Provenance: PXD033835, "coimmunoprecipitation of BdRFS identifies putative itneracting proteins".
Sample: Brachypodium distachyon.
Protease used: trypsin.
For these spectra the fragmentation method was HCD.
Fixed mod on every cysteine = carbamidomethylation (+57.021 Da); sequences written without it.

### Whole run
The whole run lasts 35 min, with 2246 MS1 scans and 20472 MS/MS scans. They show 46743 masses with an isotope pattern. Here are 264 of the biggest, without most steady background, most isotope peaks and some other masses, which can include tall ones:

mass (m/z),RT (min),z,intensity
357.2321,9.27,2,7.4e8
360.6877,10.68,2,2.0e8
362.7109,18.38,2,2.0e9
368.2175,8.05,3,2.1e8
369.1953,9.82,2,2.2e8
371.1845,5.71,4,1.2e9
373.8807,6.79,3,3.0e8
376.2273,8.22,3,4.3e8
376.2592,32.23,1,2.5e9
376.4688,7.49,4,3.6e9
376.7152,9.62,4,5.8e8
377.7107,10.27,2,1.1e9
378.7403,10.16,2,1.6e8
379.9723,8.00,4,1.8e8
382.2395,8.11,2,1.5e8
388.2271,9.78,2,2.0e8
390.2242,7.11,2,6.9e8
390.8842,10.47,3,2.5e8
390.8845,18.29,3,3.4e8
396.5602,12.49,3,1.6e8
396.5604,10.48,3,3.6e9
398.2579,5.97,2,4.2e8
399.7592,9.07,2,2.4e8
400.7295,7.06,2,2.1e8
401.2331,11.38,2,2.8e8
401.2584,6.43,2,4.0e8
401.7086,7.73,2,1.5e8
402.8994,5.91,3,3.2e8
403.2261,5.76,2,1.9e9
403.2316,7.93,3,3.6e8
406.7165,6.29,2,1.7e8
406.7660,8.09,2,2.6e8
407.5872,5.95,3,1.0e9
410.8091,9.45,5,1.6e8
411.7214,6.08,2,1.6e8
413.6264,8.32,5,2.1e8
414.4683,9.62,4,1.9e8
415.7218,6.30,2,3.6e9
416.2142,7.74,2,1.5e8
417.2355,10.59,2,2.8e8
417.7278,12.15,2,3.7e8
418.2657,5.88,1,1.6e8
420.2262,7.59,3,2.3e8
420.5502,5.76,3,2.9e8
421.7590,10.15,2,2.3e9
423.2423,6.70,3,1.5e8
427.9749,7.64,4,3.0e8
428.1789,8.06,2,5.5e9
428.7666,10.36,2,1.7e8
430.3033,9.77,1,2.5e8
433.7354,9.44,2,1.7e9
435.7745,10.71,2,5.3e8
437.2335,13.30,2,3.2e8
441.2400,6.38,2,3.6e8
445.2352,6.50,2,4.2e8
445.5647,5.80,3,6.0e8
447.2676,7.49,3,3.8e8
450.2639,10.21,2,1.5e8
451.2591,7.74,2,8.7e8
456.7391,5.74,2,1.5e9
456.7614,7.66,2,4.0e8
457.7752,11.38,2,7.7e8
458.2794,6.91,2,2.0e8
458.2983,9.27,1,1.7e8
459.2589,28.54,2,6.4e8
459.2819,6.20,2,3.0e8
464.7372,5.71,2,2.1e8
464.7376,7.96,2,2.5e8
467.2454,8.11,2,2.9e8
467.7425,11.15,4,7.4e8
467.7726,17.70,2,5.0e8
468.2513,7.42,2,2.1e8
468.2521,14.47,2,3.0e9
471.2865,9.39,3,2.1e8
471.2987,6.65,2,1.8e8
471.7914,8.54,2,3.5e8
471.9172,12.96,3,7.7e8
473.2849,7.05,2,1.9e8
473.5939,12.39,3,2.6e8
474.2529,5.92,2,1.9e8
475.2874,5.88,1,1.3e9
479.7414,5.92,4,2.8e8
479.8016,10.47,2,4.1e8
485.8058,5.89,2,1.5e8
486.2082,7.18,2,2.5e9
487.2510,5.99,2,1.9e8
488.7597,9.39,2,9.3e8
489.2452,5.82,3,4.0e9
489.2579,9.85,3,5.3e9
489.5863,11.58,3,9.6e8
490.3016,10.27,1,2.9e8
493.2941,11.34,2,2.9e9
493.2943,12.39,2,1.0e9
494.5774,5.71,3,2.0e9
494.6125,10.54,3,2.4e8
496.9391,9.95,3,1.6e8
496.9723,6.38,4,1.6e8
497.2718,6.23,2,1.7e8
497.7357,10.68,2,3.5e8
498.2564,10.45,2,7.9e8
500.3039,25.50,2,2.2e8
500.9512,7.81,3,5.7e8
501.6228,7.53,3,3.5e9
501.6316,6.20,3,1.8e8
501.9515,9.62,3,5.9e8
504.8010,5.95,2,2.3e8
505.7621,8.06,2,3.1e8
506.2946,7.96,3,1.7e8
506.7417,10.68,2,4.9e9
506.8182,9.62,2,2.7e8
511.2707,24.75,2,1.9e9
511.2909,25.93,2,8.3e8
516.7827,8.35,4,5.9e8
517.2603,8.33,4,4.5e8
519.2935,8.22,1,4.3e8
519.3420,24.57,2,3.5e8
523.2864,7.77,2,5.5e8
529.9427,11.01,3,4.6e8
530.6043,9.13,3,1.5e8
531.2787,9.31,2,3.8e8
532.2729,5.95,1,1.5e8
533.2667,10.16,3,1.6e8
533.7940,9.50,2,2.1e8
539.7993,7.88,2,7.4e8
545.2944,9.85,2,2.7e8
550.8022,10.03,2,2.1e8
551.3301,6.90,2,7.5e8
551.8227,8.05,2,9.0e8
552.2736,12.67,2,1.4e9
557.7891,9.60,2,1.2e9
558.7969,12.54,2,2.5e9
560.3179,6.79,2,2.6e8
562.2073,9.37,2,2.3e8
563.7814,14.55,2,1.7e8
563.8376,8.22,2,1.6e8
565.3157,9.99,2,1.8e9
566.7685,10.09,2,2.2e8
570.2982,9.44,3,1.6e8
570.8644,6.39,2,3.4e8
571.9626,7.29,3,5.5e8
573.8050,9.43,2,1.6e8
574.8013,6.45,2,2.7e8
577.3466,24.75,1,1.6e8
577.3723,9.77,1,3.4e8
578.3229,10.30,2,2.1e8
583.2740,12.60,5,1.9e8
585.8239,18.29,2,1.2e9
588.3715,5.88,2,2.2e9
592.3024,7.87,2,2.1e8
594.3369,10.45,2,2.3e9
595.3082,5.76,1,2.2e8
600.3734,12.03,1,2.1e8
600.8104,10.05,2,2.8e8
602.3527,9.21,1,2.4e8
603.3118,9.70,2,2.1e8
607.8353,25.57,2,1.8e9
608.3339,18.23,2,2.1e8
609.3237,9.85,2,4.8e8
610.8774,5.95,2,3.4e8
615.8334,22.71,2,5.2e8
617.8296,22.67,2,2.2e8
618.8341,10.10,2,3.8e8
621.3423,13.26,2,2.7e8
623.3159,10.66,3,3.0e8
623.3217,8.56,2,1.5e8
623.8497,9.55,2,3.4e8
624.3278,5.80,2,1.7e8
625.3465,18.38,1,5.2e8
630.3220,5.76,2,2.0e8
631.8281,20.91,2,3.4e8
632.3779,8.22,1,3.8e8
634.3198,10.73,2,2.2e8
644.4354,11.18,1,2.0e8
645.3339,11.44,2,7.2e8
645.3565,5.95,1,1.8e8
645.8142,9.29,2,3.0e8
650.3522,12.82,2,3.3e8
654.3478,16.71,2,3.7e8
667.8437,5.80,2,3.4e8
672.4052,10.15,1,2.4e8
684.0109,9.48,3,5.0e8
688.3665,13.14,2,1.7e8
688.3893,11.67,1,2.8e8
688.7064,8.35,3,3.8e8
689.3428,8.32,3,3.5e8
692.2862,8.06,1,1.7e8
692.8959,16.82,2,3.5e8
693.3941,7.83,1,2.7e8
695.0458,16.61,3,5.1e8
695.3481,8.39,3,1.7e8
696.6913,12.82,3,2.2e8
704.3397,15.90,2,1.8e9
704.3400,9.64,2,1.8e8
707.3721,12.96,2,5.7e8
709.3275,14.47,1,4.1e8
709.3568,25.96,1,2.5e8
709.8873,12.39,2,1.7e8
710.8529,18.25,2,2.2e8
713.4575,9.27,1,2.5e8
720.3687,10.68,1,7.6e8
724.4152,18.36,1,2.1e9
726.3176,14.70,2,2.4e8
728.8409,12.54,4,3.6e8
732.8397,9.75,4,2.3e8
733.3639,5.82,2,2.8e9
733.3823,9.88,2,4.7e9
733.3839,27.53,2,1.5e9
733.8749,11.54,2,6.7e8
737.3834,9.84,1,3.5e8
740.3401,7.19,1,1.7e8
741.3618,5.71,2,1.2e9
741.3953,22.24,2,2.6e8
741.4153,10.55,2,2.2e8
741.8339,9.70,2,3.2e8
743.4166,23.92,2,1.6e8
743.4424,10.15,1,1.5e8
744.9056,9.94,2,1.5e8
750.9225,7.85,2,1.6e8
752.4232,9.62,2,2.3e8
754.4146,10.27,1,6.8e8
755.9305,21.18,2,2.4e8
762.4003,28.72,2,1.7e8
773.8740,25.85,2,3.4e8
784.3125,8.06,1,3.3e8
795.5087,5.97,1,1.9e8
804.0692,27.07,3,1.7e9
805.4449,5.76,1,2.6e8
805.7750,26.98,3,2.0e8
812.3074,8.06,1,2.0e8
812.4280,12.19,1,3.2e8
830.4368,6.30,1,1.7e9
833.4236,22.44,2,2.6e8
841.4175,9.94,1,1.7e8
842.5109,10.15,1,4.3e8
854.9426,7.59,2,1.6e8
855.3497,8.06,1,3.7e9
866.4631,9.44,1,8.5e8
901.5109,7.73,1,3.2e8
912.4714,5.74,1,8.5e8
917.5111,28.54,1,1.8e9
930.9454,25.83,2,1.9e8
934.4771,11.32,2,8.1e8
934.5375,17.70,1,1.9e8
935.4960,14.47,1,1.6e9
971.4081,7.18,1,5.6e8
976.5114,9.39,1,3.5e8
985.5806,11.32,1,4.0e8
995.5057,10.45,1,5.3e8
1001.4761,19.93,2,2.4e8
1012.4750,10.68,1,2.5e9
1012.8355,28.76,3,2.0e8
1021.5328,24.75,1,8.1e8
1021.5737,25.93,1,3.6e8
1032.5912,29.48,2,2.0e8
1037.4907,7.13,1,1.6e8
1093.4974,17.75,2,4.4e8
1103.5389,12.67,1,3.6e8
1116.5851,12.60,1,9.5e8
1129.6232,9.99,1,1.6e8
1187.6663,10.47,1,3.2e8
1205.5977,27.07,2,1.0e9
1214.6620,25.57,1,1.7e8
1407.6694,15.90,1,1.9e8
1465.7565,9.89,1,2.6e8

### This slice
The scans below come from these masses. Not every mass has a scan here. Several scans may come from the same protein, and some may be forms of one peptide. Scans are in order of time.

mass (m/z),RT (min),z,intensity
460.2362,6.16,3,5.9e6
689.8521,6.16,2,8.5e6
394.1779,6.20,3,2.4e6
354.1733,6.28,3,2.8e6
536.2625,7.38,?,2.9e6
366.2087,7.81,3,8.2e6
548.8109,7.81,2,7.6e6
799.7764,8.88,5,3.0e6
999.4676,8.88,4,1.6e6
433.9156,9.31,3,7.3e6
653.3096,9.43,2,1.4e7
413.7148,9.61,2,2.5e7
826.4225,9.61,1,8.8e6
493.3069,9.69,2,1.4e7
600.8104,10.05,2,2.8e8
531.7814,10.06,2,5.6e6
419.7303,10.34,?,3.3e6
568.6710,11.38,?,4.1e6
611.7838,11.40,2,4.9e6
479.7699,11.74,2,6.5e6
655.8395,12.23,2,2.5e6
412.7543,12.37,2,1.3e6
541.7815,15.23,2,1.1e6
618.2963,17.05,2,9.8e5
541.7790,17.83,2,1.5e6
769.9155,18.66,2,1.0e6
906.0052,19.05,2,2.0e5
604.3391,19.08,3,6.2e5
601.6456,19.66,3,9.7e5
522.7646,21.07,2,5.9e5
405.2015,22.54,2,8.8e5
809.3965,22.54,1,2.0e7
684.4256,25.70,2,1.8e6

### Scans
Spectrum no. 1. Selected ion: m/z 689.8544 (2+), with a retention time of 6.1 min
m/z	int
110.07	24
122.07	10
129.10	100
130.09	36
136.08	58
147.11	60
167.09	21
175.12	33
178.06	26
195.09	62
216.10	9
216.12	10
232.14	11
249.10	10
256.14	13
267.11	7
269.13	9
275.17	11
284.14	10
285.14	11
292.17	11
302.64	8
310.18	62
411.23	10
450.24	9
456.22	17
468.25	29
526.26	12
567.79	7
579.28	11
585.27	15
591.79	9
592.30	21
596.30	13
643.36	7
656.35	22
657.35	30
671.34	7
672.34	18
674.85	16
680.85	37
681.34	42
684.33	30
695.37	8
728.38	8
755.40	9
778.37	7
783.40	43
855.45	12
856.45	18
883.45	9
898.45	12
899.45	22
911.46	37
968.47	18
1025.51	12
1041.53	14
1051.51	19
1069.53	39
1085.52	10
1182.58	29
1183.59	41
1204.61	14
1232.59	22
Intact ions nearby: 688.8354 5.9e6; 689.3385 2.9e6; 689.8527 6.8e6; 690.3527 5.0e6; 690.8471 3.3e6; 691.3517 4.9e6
First choice: SPRDEVVQGTYK
Chance of being right: 0.99
Runners-up: none found
Protein: Sucrose-phosphate synthase (LOC100828234, I1IMD8)
Peak assignments:
129.10,y1-H2O
310.18,y2
147.11,y1
136.08,Y immonium
783.40,b7
681.34,prec-NH3^2
1069.53,b10
680.85,prec-H2O^2
911.46,b8
130.09,y1-NH3
684.33,b6
468.25,y4
1232.59,b11
1051.51,b10-H2O
968.47,b9
456.22,b4
585.27,b5
1041.53,a10
596.30,y5
526.26,b10-H2O^2
579.28,y5-NH3
292.17,y2-H2O
411.23,y3
450.24,y4-H2O
755.40,a7
695.37,y6

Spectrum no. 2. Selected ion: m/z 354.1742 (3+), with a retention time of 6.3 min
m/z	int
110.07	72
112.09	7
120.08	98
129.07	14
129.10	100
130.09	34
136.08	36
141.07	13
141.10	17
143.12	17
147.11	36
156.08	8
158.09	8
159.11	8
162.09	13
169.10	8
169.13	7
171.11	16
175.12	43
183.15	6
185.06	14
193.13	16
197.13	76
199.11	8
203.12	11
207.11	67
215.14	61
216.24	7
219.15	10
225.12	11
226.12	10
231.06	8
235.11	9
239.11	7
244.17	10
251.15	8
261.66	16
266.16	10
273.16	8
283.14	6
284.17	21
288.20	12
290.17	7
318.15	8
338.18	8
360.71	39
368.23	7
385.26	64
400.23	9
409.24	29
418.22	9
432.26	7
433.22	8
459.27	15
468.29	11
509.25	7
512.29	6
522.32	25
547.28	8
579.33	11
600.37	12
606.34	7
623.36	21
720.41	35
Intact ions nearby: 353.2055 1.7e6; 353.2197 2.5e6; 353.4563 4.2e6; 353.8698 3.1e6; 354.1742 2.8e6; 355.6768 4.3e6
First choice: SFDDQALHK
Chance of being right: 0.98
Runners-up: none found
Protein: Sucrose-phosphate synthase (LOC100828234, I1IMD8)
Peak assignments:
129.10,y1-H2O
120.08,F immonium
110.07,H immonium
207.11,a2
147.11,y1
130.09,y1-NH3
284.17,y2
579.33,y5-NH3
468.29,y4
266.16,y2-H2O
235.11,b2
290.17,y5-NH3^2
Probable co-eluting peptide: ELPPTHPIR, charge 3, m/z 353.87; its peaks: y1 175.12, y2 288.20, y3 385.26, y4 522.32, y5 623.36, y6 720.41

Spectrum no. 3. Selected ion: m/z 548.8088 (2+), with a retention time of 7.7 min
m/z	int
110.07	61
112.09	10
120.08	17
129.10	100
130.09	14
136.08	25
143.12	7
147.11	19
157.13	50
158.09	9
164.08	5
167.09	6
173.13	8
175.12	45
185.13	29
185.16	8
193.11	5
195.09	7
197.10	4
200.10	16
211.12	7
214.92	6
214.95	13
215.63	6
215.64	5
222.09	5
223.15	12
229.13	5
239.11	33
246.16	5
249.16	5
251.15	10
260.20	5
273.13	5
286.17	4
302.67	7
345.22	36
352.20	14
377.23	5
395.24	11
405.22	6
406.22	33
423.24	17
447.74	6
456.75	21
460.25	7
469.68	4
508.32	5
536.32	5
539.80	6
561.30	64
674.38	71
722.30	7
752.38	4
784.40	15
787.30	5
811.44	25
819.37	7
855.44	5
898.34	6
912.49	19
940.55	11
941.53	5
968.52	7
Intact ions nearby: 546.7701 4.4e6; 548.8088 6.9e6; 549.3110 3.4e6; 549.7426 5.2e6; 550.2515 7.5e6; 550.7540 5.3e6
First choice: ALTHITDVAR
Chance of being right: 0.99
Runners-up: none found
Protein: Sucrose-phosphate synthase (LOC100828234, I1IMD8)
Peak assignments:
674.38,y6
561.30,y5
110.07,H immonium
157.13,a2
175.12,y1
345.22,y3
406.22,y7^2
239.11,int. TH
185.13,b2
811.44,y7
456.75,y8^2
912.49,y8
423.24,b4
352.20,int. LTH
223.15,int. HI-CO
395.24,a4
112.09,R-NH3 immonium
251.15,int. HI
158.09,y1-NH3
211.12,int. TH-CO
460.25,y4
539.80,prec-H2O^2
405.22,b4-H2O
447.74,y8-H2O^2
536.32,b5
229.13,y2-NH3
246.16,y2
508.32,a5
286.17,b3

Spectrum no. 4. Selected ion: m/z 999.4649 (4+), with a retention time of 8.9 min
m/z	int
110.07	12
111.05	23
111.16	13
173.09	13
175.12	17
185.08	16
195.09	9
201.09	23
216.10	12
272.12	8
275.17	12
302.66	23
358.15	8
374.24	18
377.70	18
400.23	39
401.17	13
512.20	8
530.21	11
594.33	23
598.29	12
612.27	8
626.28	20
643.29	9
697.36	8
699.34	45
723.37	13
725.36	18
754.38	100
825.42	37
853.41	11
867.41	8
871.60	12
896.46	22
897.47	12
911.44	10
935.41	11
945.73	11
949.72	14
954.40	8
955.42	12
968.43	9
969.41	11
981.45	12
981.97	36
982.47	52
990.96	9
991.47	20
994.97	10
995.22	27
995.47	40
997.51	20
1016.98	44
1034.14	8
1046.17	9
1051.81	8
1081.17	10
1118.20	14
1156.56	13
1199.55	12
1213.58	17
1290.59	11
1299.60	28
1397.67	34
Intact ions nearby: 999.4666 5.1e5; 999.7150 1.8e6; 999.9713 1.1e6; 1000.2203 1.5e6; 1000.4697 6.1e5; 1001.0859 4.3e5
First choice: EAAEELSEGEKEKDTTSKPDSGAAHPSSETAAPAADQPR
Chance of being right: 0.90
Runners-up: none found
Protein: Sucrose-phosphate synthase (LOC100828234, I1IMD8)
Peak assignments:
754.38,y7
982.47,b18^2+i
699.34,y14^2
1016.98,y21^2
995.47,prec-NH3^4+i
400.23,y3
825.42,y8
981.97,b18^2
1397.67,y14
1299.60,b25^2
995.22,prec-NH3^4
201.09,b2
896.46,y9
997.51,y10
377.70,y7^2
1213.58,y12
175.12,y1
1118.20,y33^3
401.17,b4
173.09,a2
598.29,y12-H2O^2
216.10,int. SGA
110.07,H immonium
530.21,b5
1290.59,b25-H2O^2
1081.17,b32^3
994.97,prec-H2O^4
643.29,b6
1046.17,y31^3
272.12,b3
867.41,y18^2
512.20,b5-H2O
612.27,b17^3

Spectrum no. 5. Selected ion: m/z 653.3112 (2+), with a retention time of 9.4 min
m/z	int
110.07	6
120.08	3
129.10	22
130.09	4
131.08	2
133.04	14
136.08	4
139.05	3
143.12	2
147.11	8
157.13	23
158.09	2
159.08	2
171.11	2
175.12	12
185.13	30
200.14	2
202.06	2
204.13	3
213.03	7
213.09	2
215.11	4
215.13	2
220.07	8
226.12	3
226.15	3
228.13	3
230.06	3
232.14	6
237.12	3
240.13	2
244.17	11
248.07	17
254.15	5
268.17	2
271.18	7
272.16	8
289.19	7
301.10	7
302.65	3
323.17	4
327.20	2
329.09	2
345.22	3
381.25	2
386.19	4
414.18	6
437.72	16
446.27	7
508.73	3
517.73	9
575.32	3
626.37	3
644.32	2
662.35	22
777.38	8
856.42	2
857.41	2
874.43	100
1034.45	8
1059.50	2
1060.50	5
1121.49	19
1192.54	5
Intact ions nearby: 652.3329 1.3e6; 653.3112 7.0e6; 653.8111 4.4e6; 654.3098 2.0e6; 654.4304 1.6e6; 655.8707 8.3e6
First choice: LASCPDSETLGR
Chance of being right: 0.99
Runners-up: none found
Protein: PPIase cyclophilin-type domain-containing protein (LOC100846319, I1I2M8)
Peak assignments:
874.43,y8
185.13,b2
157.13,a2
662.35,y6
1121.49,y10
248.07,int. SC
437.72,y8^2
133.04,C(cam) immonium
175.12,y1
244.17,a3
517.73,y9^2
220.07,int. SC-CO
272.16,b3
1034.45,y9
777.38,y7
446.27,y4
232.14,y2
414.18,b4-H2O
1192.54,y11
254.15,b3-H2O
215.11,y2-NH3
575.32,y5
345.22,y3
230.06,int. SC-H2O
508.73,y9-H2O^2
213.09,int. PD
159.08,int. AS
131.08,int. AS-CO
158.09,y1-NH3
856.42,y8-H2O
171.11,int. LG
857.41,y8-NH3
143.12,int. LG-CO

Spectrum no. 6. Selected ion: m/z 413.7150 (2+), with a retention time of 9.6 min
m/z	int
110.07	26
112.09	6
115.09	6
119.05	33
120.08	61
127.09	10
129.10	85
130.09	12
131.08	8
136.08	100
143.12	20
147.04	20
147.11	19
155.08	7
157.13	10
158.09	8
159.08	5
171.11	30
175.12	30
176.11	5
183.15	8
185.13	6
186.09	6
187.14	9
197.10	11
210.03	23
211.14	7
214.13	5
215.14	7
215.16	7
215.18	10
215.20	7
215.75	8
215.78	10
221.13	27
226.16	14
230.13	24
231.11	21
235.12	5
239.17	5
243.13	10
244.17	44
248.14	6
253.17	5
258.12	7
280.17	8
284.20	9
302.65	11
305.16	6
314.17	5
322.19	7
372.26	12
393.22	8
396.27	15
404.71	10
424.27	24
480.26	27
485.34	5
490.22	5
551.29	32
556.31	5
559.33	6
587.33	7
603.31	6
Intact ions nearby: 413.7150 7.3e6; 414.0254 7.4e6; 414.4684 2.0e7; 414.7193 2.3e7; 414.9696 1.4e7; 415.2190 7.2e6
First choice: QFASAFR
Chance of being right: 0.98
Runners-up: none found
Protein: RRM domain-containing protein (LOC100821951, I1I9E3)
Peak assignments:
120.08,F immonium
551.29,y5
175.12,y1
480.26,y4
404.71,prec-H2O^2
158.09,y1-NH3
393.22,y3
258.12,b2-H2O
322.19,y2
248.14,a2
305.16,y2-NH3
112.09,R-NH3 immonium

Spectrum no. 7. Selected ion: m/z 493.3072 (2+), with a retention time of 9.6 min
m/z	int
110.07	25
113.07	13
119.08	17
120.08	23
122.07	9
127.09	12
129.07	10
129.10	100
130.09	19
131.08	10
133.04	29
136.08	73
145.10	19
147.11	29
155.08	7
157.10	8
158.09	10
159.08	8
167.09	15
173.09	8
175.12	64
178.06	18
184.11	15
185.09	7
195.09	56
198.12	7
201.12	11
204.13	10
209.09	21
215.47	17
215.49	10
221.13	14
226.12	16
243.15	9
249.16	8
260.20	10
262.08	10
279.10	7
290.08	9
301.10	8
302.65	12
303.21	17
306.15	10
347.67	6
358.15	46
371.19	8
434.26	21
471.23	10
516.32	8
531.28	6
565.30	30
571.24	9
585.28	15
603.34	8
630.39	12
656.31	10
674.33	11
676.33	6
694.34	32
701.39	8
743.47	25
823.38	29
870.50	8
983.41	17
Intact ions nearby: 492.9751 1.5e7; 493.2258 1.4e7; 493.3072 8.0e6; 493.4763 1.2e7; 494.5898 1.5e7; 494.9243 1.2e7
First choice: NKLEQLLK
Chance of being right: 0.90
Runners-up: none found
Protein: Sucrose-phosphate synthase (LOC100828234, I1IMD8)
Peak assignments:
129.10,y1-H2O
147.11,y1
743.47,y6
130.09,y1-NH3
226.12,b2-NH3
630.39,y5
260.20,y2
243.15,b2

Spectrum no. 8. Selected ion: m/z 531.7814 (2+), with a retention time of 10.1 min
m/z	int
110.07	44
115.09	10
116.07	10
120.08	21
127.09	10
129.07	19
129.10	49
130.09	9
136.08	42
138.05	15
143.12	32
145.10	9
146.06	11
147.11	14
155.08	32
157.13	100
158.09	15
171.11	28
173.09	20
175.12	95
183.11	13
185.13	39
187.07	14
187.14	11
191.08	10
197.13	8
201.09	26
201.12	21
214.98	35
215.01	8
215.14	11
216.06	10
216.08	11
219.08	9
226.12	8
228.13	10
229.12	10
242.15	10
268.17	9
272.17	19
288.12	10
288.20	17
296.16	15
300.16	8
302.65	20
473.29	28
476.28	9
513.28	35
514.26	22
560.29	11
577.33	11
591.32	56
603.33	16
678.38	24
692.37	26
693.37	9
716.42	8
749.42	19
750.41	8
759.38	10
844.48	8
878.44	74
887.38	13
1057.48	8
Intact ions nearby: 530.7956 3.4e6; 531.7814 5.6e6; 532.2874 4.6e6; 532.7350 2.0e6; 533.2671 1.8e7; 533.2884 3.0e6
First choice: ALGETPGVYR
Chance of being right: 0.75
Runners-up: none found
Protein: a variant or close relative of Sucrose-phosphate synthase (LOC100828234, I1IMD8), if the peptide is right
Peak assignments:
157.13,a2
175.12,y1
878.44,y8
591.32,y5
136.08,Y immonium
185.13,b2
692.37,y6
158.09,y1-NH3
242.15,b3
288.12,int. GET
300.16,int. LGE

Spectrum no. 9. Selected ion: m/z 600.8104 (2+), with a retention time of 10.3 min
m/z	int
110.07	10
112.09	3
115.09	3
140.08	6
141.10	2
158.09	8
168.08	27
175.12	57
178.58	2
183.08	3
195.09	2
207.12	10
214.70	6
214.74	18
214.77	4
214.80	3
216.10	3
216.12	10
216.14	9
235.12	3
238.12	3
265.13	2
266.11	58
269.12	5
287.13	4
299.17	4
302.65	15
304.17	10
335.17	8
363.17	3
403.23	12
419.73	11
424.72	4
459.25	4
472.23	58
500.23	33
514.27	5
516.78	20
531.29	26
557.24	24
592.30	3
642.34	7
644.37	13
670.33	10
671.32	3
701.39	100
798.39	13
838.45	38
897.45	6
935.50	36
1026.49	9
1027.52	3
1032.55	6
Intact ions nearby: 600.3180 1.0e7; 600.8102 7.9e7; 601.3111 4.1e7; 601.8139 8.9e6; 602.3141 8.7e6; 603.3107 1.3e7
First choice: none found

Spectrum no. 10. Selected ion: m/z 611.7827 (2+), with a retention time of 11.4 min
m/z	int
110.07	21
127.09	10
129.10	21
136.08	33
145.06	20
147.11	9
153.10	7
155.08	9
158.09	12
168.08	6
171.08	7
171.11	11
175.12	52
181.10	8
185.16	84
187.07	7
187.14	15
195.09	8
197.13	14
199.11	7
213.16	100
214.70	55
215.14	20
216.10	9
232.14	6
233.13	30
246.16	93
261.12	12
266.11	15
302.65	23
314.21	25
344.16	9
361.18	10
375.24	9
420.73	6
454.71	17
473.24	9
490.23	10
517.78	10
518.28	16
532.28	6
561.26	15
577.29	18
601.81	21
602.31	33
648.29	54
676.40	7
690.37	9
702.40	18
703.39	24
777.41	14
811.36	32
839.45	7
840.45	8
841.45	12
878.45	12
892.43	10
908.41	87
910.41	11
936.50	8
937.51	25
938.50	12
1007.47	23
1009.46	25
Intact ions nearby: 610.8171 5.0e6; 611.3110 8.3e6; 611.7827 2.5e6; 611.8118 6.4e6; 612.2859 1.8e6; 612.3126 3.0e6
First choice: SGADDSLSDSLR
Chance of being right: 0.90
Runners-up: none found
Protein: Sucrose-phosphate synthase (LOC100828234, I1IMD8)
Peak assignments:
175.12,y1
1007.47,y9
145.06,b2
577.29,y5
777.41,y7
158.09,y1-NH3
892.43,y8
375.24,y3
216.10,b3
473.24,y4-NH3
690.37,y6

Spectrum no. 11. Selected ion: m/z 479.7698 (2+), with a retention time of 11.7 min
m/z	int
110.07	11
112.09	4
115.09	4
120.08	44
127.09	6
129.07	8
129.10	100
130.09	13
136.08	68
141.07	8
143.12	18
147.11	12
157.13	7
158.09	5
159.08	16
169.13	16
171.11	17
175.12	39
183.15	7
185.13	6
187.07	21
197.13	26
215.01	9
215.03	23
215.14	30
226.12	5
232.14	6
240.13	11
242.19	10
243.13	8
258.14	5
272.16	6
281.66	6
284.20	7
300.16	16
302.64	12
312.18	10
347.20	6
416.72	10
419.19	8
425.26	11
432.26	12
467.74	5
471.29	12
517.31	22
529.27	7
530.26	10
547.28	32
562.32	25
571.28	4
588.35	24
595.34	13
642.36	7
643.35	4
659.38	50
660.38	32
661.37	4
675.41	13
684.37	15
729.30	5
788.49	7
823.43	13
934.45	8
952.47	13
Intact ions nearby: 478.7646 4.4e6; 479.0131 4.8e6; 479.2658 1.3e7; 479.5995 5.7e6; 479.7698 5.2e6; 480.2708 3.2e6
First choice: DAIAAGITAR
Chance of being right: 0.95
Runners-up: none found
Protein: Alanine aminotransferase 2 (LOC100825019, I1I3L2)
Peak assignments:
659.38,y7
175.12,y1
588.35,y6
517.31,y5
187.07,b2
159.08,a2
300.16,b3
642.36,y7-NH3
272.16,a3
347.20,y3
158.09,y1-NH3
112.09,R-NH3 immonium

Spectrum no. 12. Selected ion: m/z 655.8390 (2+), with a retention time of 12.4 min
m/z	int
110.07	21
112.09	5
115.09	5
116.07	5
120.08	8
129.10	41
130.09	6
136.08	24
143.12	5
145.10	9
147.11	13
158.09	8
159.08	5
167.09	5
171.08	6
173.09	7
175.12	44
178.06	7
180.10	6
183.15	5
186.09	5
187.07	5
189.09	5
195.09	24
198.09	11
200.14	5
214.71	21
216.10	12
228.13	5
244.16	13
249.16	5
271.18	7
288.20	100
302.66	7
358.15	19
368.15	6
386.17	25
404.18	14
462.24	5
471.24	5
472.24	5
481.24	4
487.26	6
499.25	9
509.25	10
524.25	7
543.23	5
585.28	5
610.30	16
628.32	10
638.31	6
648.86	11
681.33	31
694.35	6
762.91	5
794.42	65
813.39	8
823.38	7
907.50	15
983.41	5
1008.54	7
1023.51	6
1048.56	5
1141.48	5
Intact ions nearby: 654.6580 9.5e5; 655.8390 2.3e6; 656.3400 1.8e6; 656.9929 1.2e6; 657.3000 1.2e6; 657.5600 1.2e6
First choice: STNTIIATGGYGR
Chance of being right: 0.99
Runners-up: none found
Protein: Succinate dehydrogenase [ubiquinone] flavoprotein subunit, mitochondrial (LOC100831380, I1GMR9)
Peak assignments:
794.42,y8
175.12,y1
681.33,y7
386.17,b4-H2O
136.08,Y immonium
610.30,y6
907.50,y9
404.18,b4
216.10,int. TGG
198.09,int. TGG-H2O
509.25,y5
499.25,b5-H2O
158.09,y1-NH3
1008.54,y10
171.08,b2-H2O
189.09,b2
112.09,R-NH3 immonium

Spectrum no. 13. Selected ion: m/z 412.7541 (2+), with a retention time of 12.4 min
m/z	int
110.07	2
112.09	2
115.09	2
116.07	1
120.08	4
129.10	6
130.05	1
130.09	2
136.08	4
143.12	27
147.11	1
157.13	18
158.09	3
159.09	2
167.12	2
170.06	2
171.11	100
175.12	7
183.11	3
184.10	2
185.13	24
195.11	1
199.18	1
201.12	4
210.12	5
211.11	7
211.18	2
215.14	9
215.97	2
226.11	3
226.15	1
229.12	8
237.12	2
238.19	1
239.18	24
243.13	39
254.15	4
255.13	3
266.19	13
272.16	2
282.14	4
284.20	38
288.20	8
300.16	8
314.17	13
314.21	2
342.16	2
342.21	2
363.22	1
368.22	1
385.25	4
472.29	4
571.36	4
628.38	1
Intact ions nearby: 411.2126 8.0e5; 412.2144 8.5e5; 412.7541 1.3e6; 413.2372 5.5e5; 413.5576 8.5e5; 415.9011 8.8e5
First choice: AISLPAPR
Chance of being right: 0.15
Runners-up: ALSLPAPR, probability 0.15
The I/L forms fit the peaks equally well.
Protein: DUF4283 domain-containing protein (BRADI_3g58111v3, A0A2K2D5M4), if the peptide is right
Peak assignments under the best match:
185.13,b2
157.13,a2
175.12,y1
254.15,b3-H2O
385.25,b4
158.09,y1-NH3
112.09,R-NH3 immonium
167.12,b2-H2O
272.16,b3

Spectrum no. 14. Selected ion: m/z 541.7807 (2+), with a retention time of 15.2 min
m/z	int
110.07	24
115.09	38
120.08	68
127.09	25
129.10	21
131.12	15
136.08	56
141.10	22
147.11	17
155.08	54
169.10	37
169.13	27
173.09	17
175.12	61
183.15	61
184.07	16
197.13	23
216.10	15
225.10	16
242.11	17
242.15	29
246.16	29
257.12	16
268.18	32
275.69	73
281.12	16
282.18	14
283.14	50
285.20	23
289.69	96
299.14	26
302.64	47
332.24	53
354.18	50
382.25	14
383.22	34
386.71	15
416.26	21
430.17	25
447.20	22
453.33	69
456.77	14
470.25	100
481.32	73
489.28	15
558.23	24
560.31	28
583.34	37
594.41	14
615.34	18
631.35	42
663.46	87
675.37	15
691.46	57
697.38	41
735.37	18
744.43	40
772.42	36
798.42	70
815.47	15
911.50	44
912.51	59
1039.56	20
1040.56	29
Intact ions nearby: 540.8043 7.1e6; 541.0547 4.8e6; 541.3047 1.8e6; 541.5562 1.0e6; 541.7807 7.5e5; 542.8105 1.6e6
First choice: unassigned

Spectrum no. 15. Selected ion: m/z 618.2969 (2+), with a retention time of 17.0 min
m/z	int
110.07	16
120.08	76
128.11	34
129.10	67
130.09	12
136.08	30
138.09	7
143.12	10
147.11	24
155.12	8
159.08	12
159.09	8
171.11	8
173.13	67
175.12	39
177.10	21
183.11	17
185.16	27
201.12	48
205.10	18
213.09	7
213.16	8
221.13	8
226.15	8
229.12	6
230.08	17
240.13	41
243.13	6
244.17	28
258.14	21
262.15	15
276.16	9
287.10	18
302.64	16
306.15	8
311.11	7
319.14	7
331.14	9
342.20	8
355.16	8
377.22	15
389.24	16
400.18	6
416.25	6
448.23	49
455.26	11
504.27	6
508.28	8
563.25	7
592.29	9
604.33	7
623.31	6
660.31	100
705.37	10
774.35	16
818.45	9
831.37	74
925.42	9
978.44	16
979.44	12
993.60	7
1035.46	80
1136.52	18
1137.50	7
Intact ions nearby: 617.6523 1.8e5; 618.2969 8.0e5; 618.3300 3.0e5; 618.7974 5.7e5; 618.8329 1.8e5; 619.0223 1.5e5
First choice: VTGFGNPDWSR
Chance of being right: 0.99
Runners-up: none found
Protein: Amidase domain-containing protein (LOC100844843, I1J3T5)
Peak assignments:
660.31,y5
1035.46,y9
120.08,F immonium
831.37,y7
173.13,a2
448.23,y3
201.12,b2
240.13,b3-H2O
175.12,y1
177.10,int. GF-CO
258.14,b3
205.10,int. GF
1136.52,y10
183.11,b2-H2O
774.35,y6
978.44,y8
262.15,y2
159.08,int. TG
159.09,W immonium
306.15,int. TGF
213.09,int. PD
563.25,y4
319.14,int. FGN

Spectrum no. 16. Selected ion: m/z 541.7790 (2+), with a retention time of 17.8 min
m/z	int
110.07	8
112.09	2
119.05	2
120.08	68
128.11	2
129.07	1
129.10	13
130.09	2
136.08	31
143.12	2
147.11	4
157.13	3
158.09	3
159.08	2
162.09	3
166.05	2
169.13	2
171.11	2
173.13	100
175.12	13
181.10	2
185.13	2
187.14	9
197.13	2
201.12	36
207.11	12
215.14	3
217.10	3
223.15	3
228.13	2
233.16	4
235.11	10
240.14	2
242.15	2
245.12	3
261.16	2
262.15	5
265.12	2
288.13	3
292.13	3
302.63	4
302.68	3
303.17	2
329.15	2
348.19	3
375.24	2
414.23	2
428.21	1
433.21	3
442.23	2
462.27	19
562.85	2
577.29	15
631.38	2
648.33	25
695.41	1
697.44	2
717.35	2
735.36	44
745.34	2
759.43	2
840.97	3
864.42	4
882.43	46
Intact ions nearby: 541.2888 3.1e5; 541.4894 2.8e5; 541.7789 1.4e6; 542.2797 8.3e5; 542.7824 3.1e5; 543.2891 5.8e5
First choice: SLFSADSISR
Chance of being right: 0.99
Runners-up: none found
Protein: Alanine aminotransferase 2 (LOC100825019, I1I3L2)
Peak assignments:
173.13,a2
120.08,F immonium
882.43,y8
735.36,y7
201.12,b2
648.33,y6
462.27,y4
577.29,y5
175.12,y1
207.11,int. FS-CO
235.11,int. FS
262.15,y2
864.42,y8-H2O
233.16,int. LF-CO
217.10,int. FS-H2O
348.19,b3
158.09,y1-NH3
245.12,y2-NH3
717.35,y7-H2O
375.24,y3
261.16,int. LF
112.09,R-NH3 immonium
159.08,int. SA

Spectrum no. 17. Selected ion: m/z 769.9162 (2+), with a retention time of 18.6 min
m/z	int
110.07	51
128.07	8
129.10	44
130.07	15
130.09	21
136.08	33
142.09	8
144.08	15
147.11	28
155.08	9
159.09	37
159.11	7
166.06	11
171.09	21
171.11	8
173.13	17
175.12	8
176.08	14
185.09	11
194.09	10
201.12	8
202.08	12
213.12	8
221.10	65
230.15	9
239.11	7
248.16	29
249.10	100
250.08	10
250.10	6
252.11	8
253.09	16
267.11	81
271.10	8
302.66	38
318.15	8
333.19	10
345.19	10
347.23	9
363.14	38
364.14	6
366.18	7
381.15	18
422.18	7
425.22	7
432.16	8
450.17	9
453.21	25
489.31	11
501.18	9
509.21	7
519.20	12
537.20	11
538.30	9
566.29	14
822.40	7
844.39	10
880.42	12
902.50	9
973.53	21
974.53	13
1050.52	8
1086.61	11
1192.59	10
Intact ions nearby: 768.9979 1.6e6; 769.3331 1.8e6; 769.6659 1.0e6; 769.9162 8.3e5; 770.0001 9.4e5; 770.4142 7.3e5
First choice: TVDHLANAIDAAVTK
Chance of being right: 0.99
Runners-up: none found
Protein: Aspartate aminotransferase (LOC100824909, I1HRT4)
Peak assignments:
110.07,H immonium
129.10,y1-H2O
248.16,y2
147.11,y1
453.21,b4
973.53,y10
130.09,y1-NH3
173.13,a2
566.29,b5
1086.61,y11
489.31,y5
1192.59,b12
230.15,y2-H2O
347.23,y3
538.30,a5
902.50,y9
201.12,b2
1050.52,b10
822.40,b8
425.22,a4
366.18,int. DHL

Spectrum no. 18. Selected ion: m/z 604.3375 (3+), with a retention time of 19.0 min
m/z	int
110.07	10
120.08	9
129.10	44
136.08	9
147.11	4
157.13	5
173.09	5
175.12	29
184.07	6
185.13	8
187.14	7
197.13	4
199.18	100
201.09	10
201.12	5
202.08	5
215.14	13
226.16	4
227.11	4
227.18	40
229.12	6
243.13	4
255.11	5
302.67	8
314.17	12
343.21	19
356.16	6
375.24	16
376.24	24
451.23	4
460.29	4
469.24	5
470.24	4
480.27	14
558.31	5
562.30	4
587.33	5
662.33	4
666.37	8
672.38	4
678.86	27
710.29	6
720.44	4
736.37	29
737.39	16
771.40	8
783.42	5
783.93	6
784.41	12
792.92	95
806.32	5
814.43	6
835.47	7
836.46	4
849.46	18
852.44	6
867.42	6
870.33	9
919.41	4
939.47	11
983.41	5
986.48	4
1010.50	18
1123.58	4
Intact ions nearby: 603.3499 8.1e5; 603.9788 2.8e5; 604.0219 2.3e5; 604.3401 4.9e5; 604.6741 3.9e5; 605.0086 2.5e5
First choice: LILDTIRGDQQHFVR
Chance of being right: 0.99
Runners-up: none found
Protein: Glucose-6-phosphate 1-dehydrogenase (LOC100835037, I1IB97)
Peak assignments:
199.18,a2
792.92,y13^2
227.18,b2
736.37,y12^2
175.12,y1
678.86,y11^2
849.46,y14^2
215.14,int. TI
110.07,H immonium
120.08,F immonium
187.14,int. TI-CO
814.43,y6
229.12,int. LD
201.12,int. LD-CO
558.31,y4
986.48,y8
197.13,int. TI-H2O

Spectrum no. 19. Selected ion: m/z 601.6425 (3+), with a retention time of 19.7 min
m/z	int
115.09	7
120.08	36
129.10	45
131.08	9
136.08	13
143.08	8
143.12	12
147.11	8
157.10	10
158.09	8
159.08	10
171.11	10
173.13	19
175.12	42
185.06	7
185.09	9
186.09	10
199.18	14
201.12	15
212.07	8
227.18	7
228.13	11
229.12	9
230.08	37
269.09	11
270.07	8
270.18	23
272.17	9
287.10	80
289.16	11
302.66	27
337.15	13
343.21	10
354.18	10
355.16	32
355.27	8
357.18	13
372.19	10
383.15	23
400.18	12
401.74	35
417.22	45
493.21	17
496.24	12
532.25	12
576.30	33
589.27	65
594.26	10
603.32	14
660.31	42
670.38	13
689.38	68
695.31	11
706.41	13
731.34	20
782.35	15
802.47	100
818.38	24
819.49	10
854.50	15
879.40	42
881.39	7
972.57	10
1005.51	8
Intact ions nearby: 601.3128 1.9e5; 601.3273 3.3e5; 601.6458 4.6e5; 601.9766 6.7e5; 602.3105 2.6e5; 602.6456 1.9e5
First choice: LKEAIDLAMSAAGDGAGGR
Chance of being right: 0.99
Runners-up: none found
Protein: Sucrose-phosphate synthase (LOC100828234, I1IMD8)
Peak assignments:
589.27,y7
417.22,y5
660.31,y8
175.12,y1
230.08,int. GDG
818.38,y10
731.34,y9
854.50,b8
670.38,b6
532.25,y6
289.16,y3
186.09,int. GAG
158.09,y1-NH3

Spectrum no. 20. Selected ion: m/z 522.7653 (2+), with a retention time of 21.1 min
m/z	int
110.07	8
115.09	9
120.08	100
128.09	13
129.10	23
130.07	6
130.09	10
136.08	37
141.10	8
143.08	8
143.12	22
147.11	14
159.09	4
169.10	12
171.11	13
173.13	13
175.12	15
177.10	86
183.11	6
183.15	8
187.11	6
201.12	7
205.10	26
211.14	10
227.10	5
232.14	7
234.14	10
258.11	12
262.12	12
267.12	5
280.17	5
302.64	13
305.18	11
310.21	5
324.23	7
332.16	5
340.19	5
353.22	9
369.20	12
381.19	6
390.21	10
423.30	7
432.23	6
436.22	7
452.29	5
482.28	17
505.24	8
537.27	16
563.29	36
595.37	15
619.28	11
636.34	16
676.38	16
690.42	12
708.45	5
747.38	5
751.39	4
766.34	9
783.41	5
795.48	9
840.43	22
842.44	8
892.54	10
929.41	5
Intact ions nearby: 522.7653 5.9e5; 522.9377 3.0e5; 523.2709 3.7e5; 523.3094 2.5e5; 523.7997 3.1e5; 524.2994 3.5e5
First choice: GFGFVTMASK
Chance of being right: 0.99
Runners-up: none found
Protein: RRM domain-containing protein (LOC100821951, I1I9E3)
Peak assignments:
120.08,F immonium
177.10,a2
205.10,b2
129.10,y1-H2O
840.43,y8
537.27,y5
636.34,y6
147.11,y1
262.12,b3
305.18,y3
234.14,y2
130.09,y1-NH3
436.22,y4
783.41,y7
332.16,int. VTM

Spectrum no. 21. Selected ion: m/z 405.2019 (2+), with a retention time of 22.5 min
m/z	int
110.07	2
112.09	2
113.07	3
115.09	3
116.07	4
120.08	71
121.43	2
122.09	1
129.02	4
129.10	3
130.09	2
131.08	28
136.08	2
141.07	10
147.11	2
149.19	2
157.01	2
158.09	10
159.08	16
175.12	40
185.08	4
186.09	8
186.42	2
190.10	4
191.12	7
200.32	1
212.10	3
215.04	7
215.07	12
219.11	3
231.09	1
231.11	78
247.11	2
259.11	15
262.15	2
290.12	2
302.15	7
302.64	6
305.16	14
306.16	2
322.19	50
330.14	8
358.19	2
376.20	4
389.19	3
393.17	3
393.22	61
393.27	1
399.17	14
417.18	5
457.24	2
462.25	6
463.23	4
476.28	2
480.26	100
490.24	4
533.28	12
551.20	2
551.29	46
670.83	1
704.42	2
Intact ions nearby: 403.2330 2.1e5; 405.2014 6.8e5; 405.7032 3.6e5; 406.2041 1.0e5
Compared with scan 6, the neutral mass is about 17.03 Da lighter. The peaks in common include that scan's y1, y2, y3, y4 and y5.
First choice: (-17.03)-QFASAFR
Chance of being right: 0.98
Runners-up: none found
Protein: RRM domain-containing protein (LOC100821951, I1I9E3)
Peak assignments:
480.26,y4
231.11,a2
120.08,F immonium
393.22,y3
322.19,y2
551.29,y5
175.12,y1
131.08,int. AS-CO
159.08,int. AS
259.11,b2
305.16,y2-NH3
399.17,b4-H2O
533.28,y5-H2O
141.07,int. AS-H2O
158.09,y1-NH3
330.14,b3
302.15,a3
191.12,int. FA-CO
462.25,y4-H2O
417.18,b4
463.23,y4-NH3
376.20,y3-NH3
219.11,int. FA
112.09,R-NH3 immonium

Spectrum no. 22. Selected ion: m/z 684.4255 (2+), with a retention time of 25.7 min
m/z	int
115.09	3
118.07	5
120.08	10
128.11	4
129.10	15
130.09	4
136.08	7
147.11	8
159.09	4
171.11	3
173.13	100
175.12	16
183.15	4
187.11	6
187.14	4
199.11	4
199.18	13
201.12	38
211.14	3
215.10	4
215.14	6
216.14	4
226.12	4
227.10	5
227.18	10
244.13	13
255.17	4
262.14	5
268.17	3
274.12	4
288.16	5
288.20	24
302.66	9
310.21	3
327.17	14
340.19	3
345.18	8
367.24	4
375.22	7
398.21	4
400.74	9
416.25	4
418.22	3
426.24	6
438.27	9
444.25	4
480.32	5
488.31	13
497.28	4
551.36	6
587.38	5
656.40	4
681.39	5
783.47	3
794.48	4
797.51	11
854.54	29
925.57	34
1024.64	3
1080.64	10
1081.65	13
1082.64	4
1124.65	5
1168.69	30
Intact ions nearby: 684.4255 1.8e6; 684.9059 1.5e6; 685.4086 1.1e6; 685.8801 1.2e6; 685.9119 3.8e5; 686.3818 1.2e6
First choice: LILLDRLNELR
Chance of being right: 0.50
Runners-up: none found
Protein: Coatomer subunit beta (LOC100834189, A0A0Q3JZP2), if the peptide is right
Peak assignments:
288.20,y2
175.12,y1
199.18,a2
1081.65,b9+i
227.18,b2
1080.64,b9
400.74,y6^2
1124.65,y9-NH3

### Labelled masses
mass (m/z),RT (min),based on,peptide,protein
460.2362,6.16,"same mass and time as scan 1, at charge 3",SPRDEVVQGTYK,Sucrose-phosphate synthase (I1IMD8)
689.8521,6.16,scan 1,SPRDEVVQGTYK,Sucrose-phosphate synthase (I1IMD8)
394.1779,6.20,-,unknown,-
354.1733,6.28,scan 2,SFDDQALHK,Sucrose-phosphate synthase (I1IMD8)
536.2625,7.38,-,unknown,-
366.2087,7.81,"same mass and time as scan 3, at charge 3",ALTHITDVAR,Sucrose-phosphate synthase (I1IMD8)
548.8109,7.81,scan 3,ALTHITDVAR,Sucrose-phosphate synthase (I1IMD8)
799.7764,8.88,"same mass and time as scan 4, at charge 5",EAAEELSEGEKEKDTTSKPDSGAAHPSSETAAPAADQPR,Sucrose-phosphate synthase (I1IMD8)
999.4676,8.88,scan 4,EAAEELSEGEKEKDTTSKPDSGAAHPSSETAAPAADQPR,Sucrose-phosphate synthase (I1IMD8)
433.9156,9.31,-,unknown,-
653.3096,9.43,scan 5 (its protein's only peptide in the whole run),LASCPDSETLGR,PPIase cyclophilin-type domain-containing protein (I1I2M8) (rests on one peptide)
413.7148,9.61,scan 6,QFASAFR,RRM domain-containing protein (I1I9E3)
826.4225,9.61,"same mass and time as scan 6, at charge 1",QFASAFR,RRM domain-containing protein (I1I9E3)
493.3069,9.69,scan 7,NKLEQLLK,Sucrose-phosphate synthase (I1IMD8)
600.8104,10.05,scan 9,unknown,-
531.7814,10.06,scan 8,ALGETPGVYR (uncertain),"a variant or close relative of Sucrose-phosphate synthase (I1IMD8), if the peptide is right"
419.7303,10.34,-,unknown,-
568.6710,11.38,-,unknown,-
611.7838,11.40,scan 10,SGADDSLSDSLR,Sucrose-phosphate synthase (I1IMD8)
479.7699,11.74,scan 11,DAIAAGITAR,Alanine aminotransferase 2 (I1I3L2)
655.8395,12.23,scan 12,STNTIIATGGYGR,"Succinate dehydrogenase [ubiquinone] flavoprotein subunit, mitochondrial (I1GMR9)"
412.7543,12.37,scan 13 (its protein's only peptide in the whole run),AISLPAPR (only a guess),"DUF4283 domain-containing protein (A0A2K2D5M4), if the peptide is right (rests on one peptide)"
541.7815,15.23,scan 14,unknown,-
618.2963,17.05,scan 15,VTGFGNPDWSR,Amidase domain-containing protein (I1J3T5)
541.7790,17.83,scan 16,SLFSADSISR,Alanine aminotransferase 2 (I1I3L2)
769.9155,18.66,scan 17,TVDHLANAIDAAVTK,Aspartate aminotransferase (I1HRT4)
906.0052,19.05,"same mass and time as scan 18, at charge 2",LILDTIRGDQQHFVR,Glucose-6-phosphate 1-dehydrogenase (I1IB97)
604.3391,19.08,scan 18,LILDTIRGDQQHFVR,Glucose-6-phosphate 1-dehydrogenase (I1IB97)
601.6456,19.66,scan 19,LKEAIDLAMSAAGDGAGGR,Sucrose-phosphate synthase (I1IMD8)
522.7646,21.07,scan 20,GFGFVTMASK,RRM domain-containing protein (I1I9E3)
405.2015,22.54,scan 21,(-17.03)-QFASAFR,RRM domain-containing protein (I1I9E3)
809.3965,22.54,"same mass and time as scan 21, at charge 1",(-17.03)-QFASAFR,RRM domain-containing protein (I1I9E3)
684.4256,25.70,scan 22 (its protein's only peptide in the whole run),LILLDRLNELR (uncertain),"Coatomer subunit beta (A0A0Q3JZP2), if the peptide is right (rests on one peptide)"

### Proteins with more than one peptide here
- Scans 1, 2, 3, 4, 7, 10 and 19: 7 peptides of Sucrose-phosphate synthase (LOC100828234, I1IMD8). These scans cover residues 72-80, 136-174, 318-327, 385-392, 396-407, 740-751 and 828-846 of its 1080 residues. Scan 8 may belong here too.
- Scans 6, 20 and 21: 2 peptides of RRM domain-containing protein (LOC100821951, I1I9E3). These scans cover residues 197-203 and 244-253 of its 286 residues.
- Scans 11 and 16: 2 peptides of Alanine aminotransferase 2 (LOC100825019, I1I3L2). These scans cover residues 87-96 and 123-132 of its 481 residues.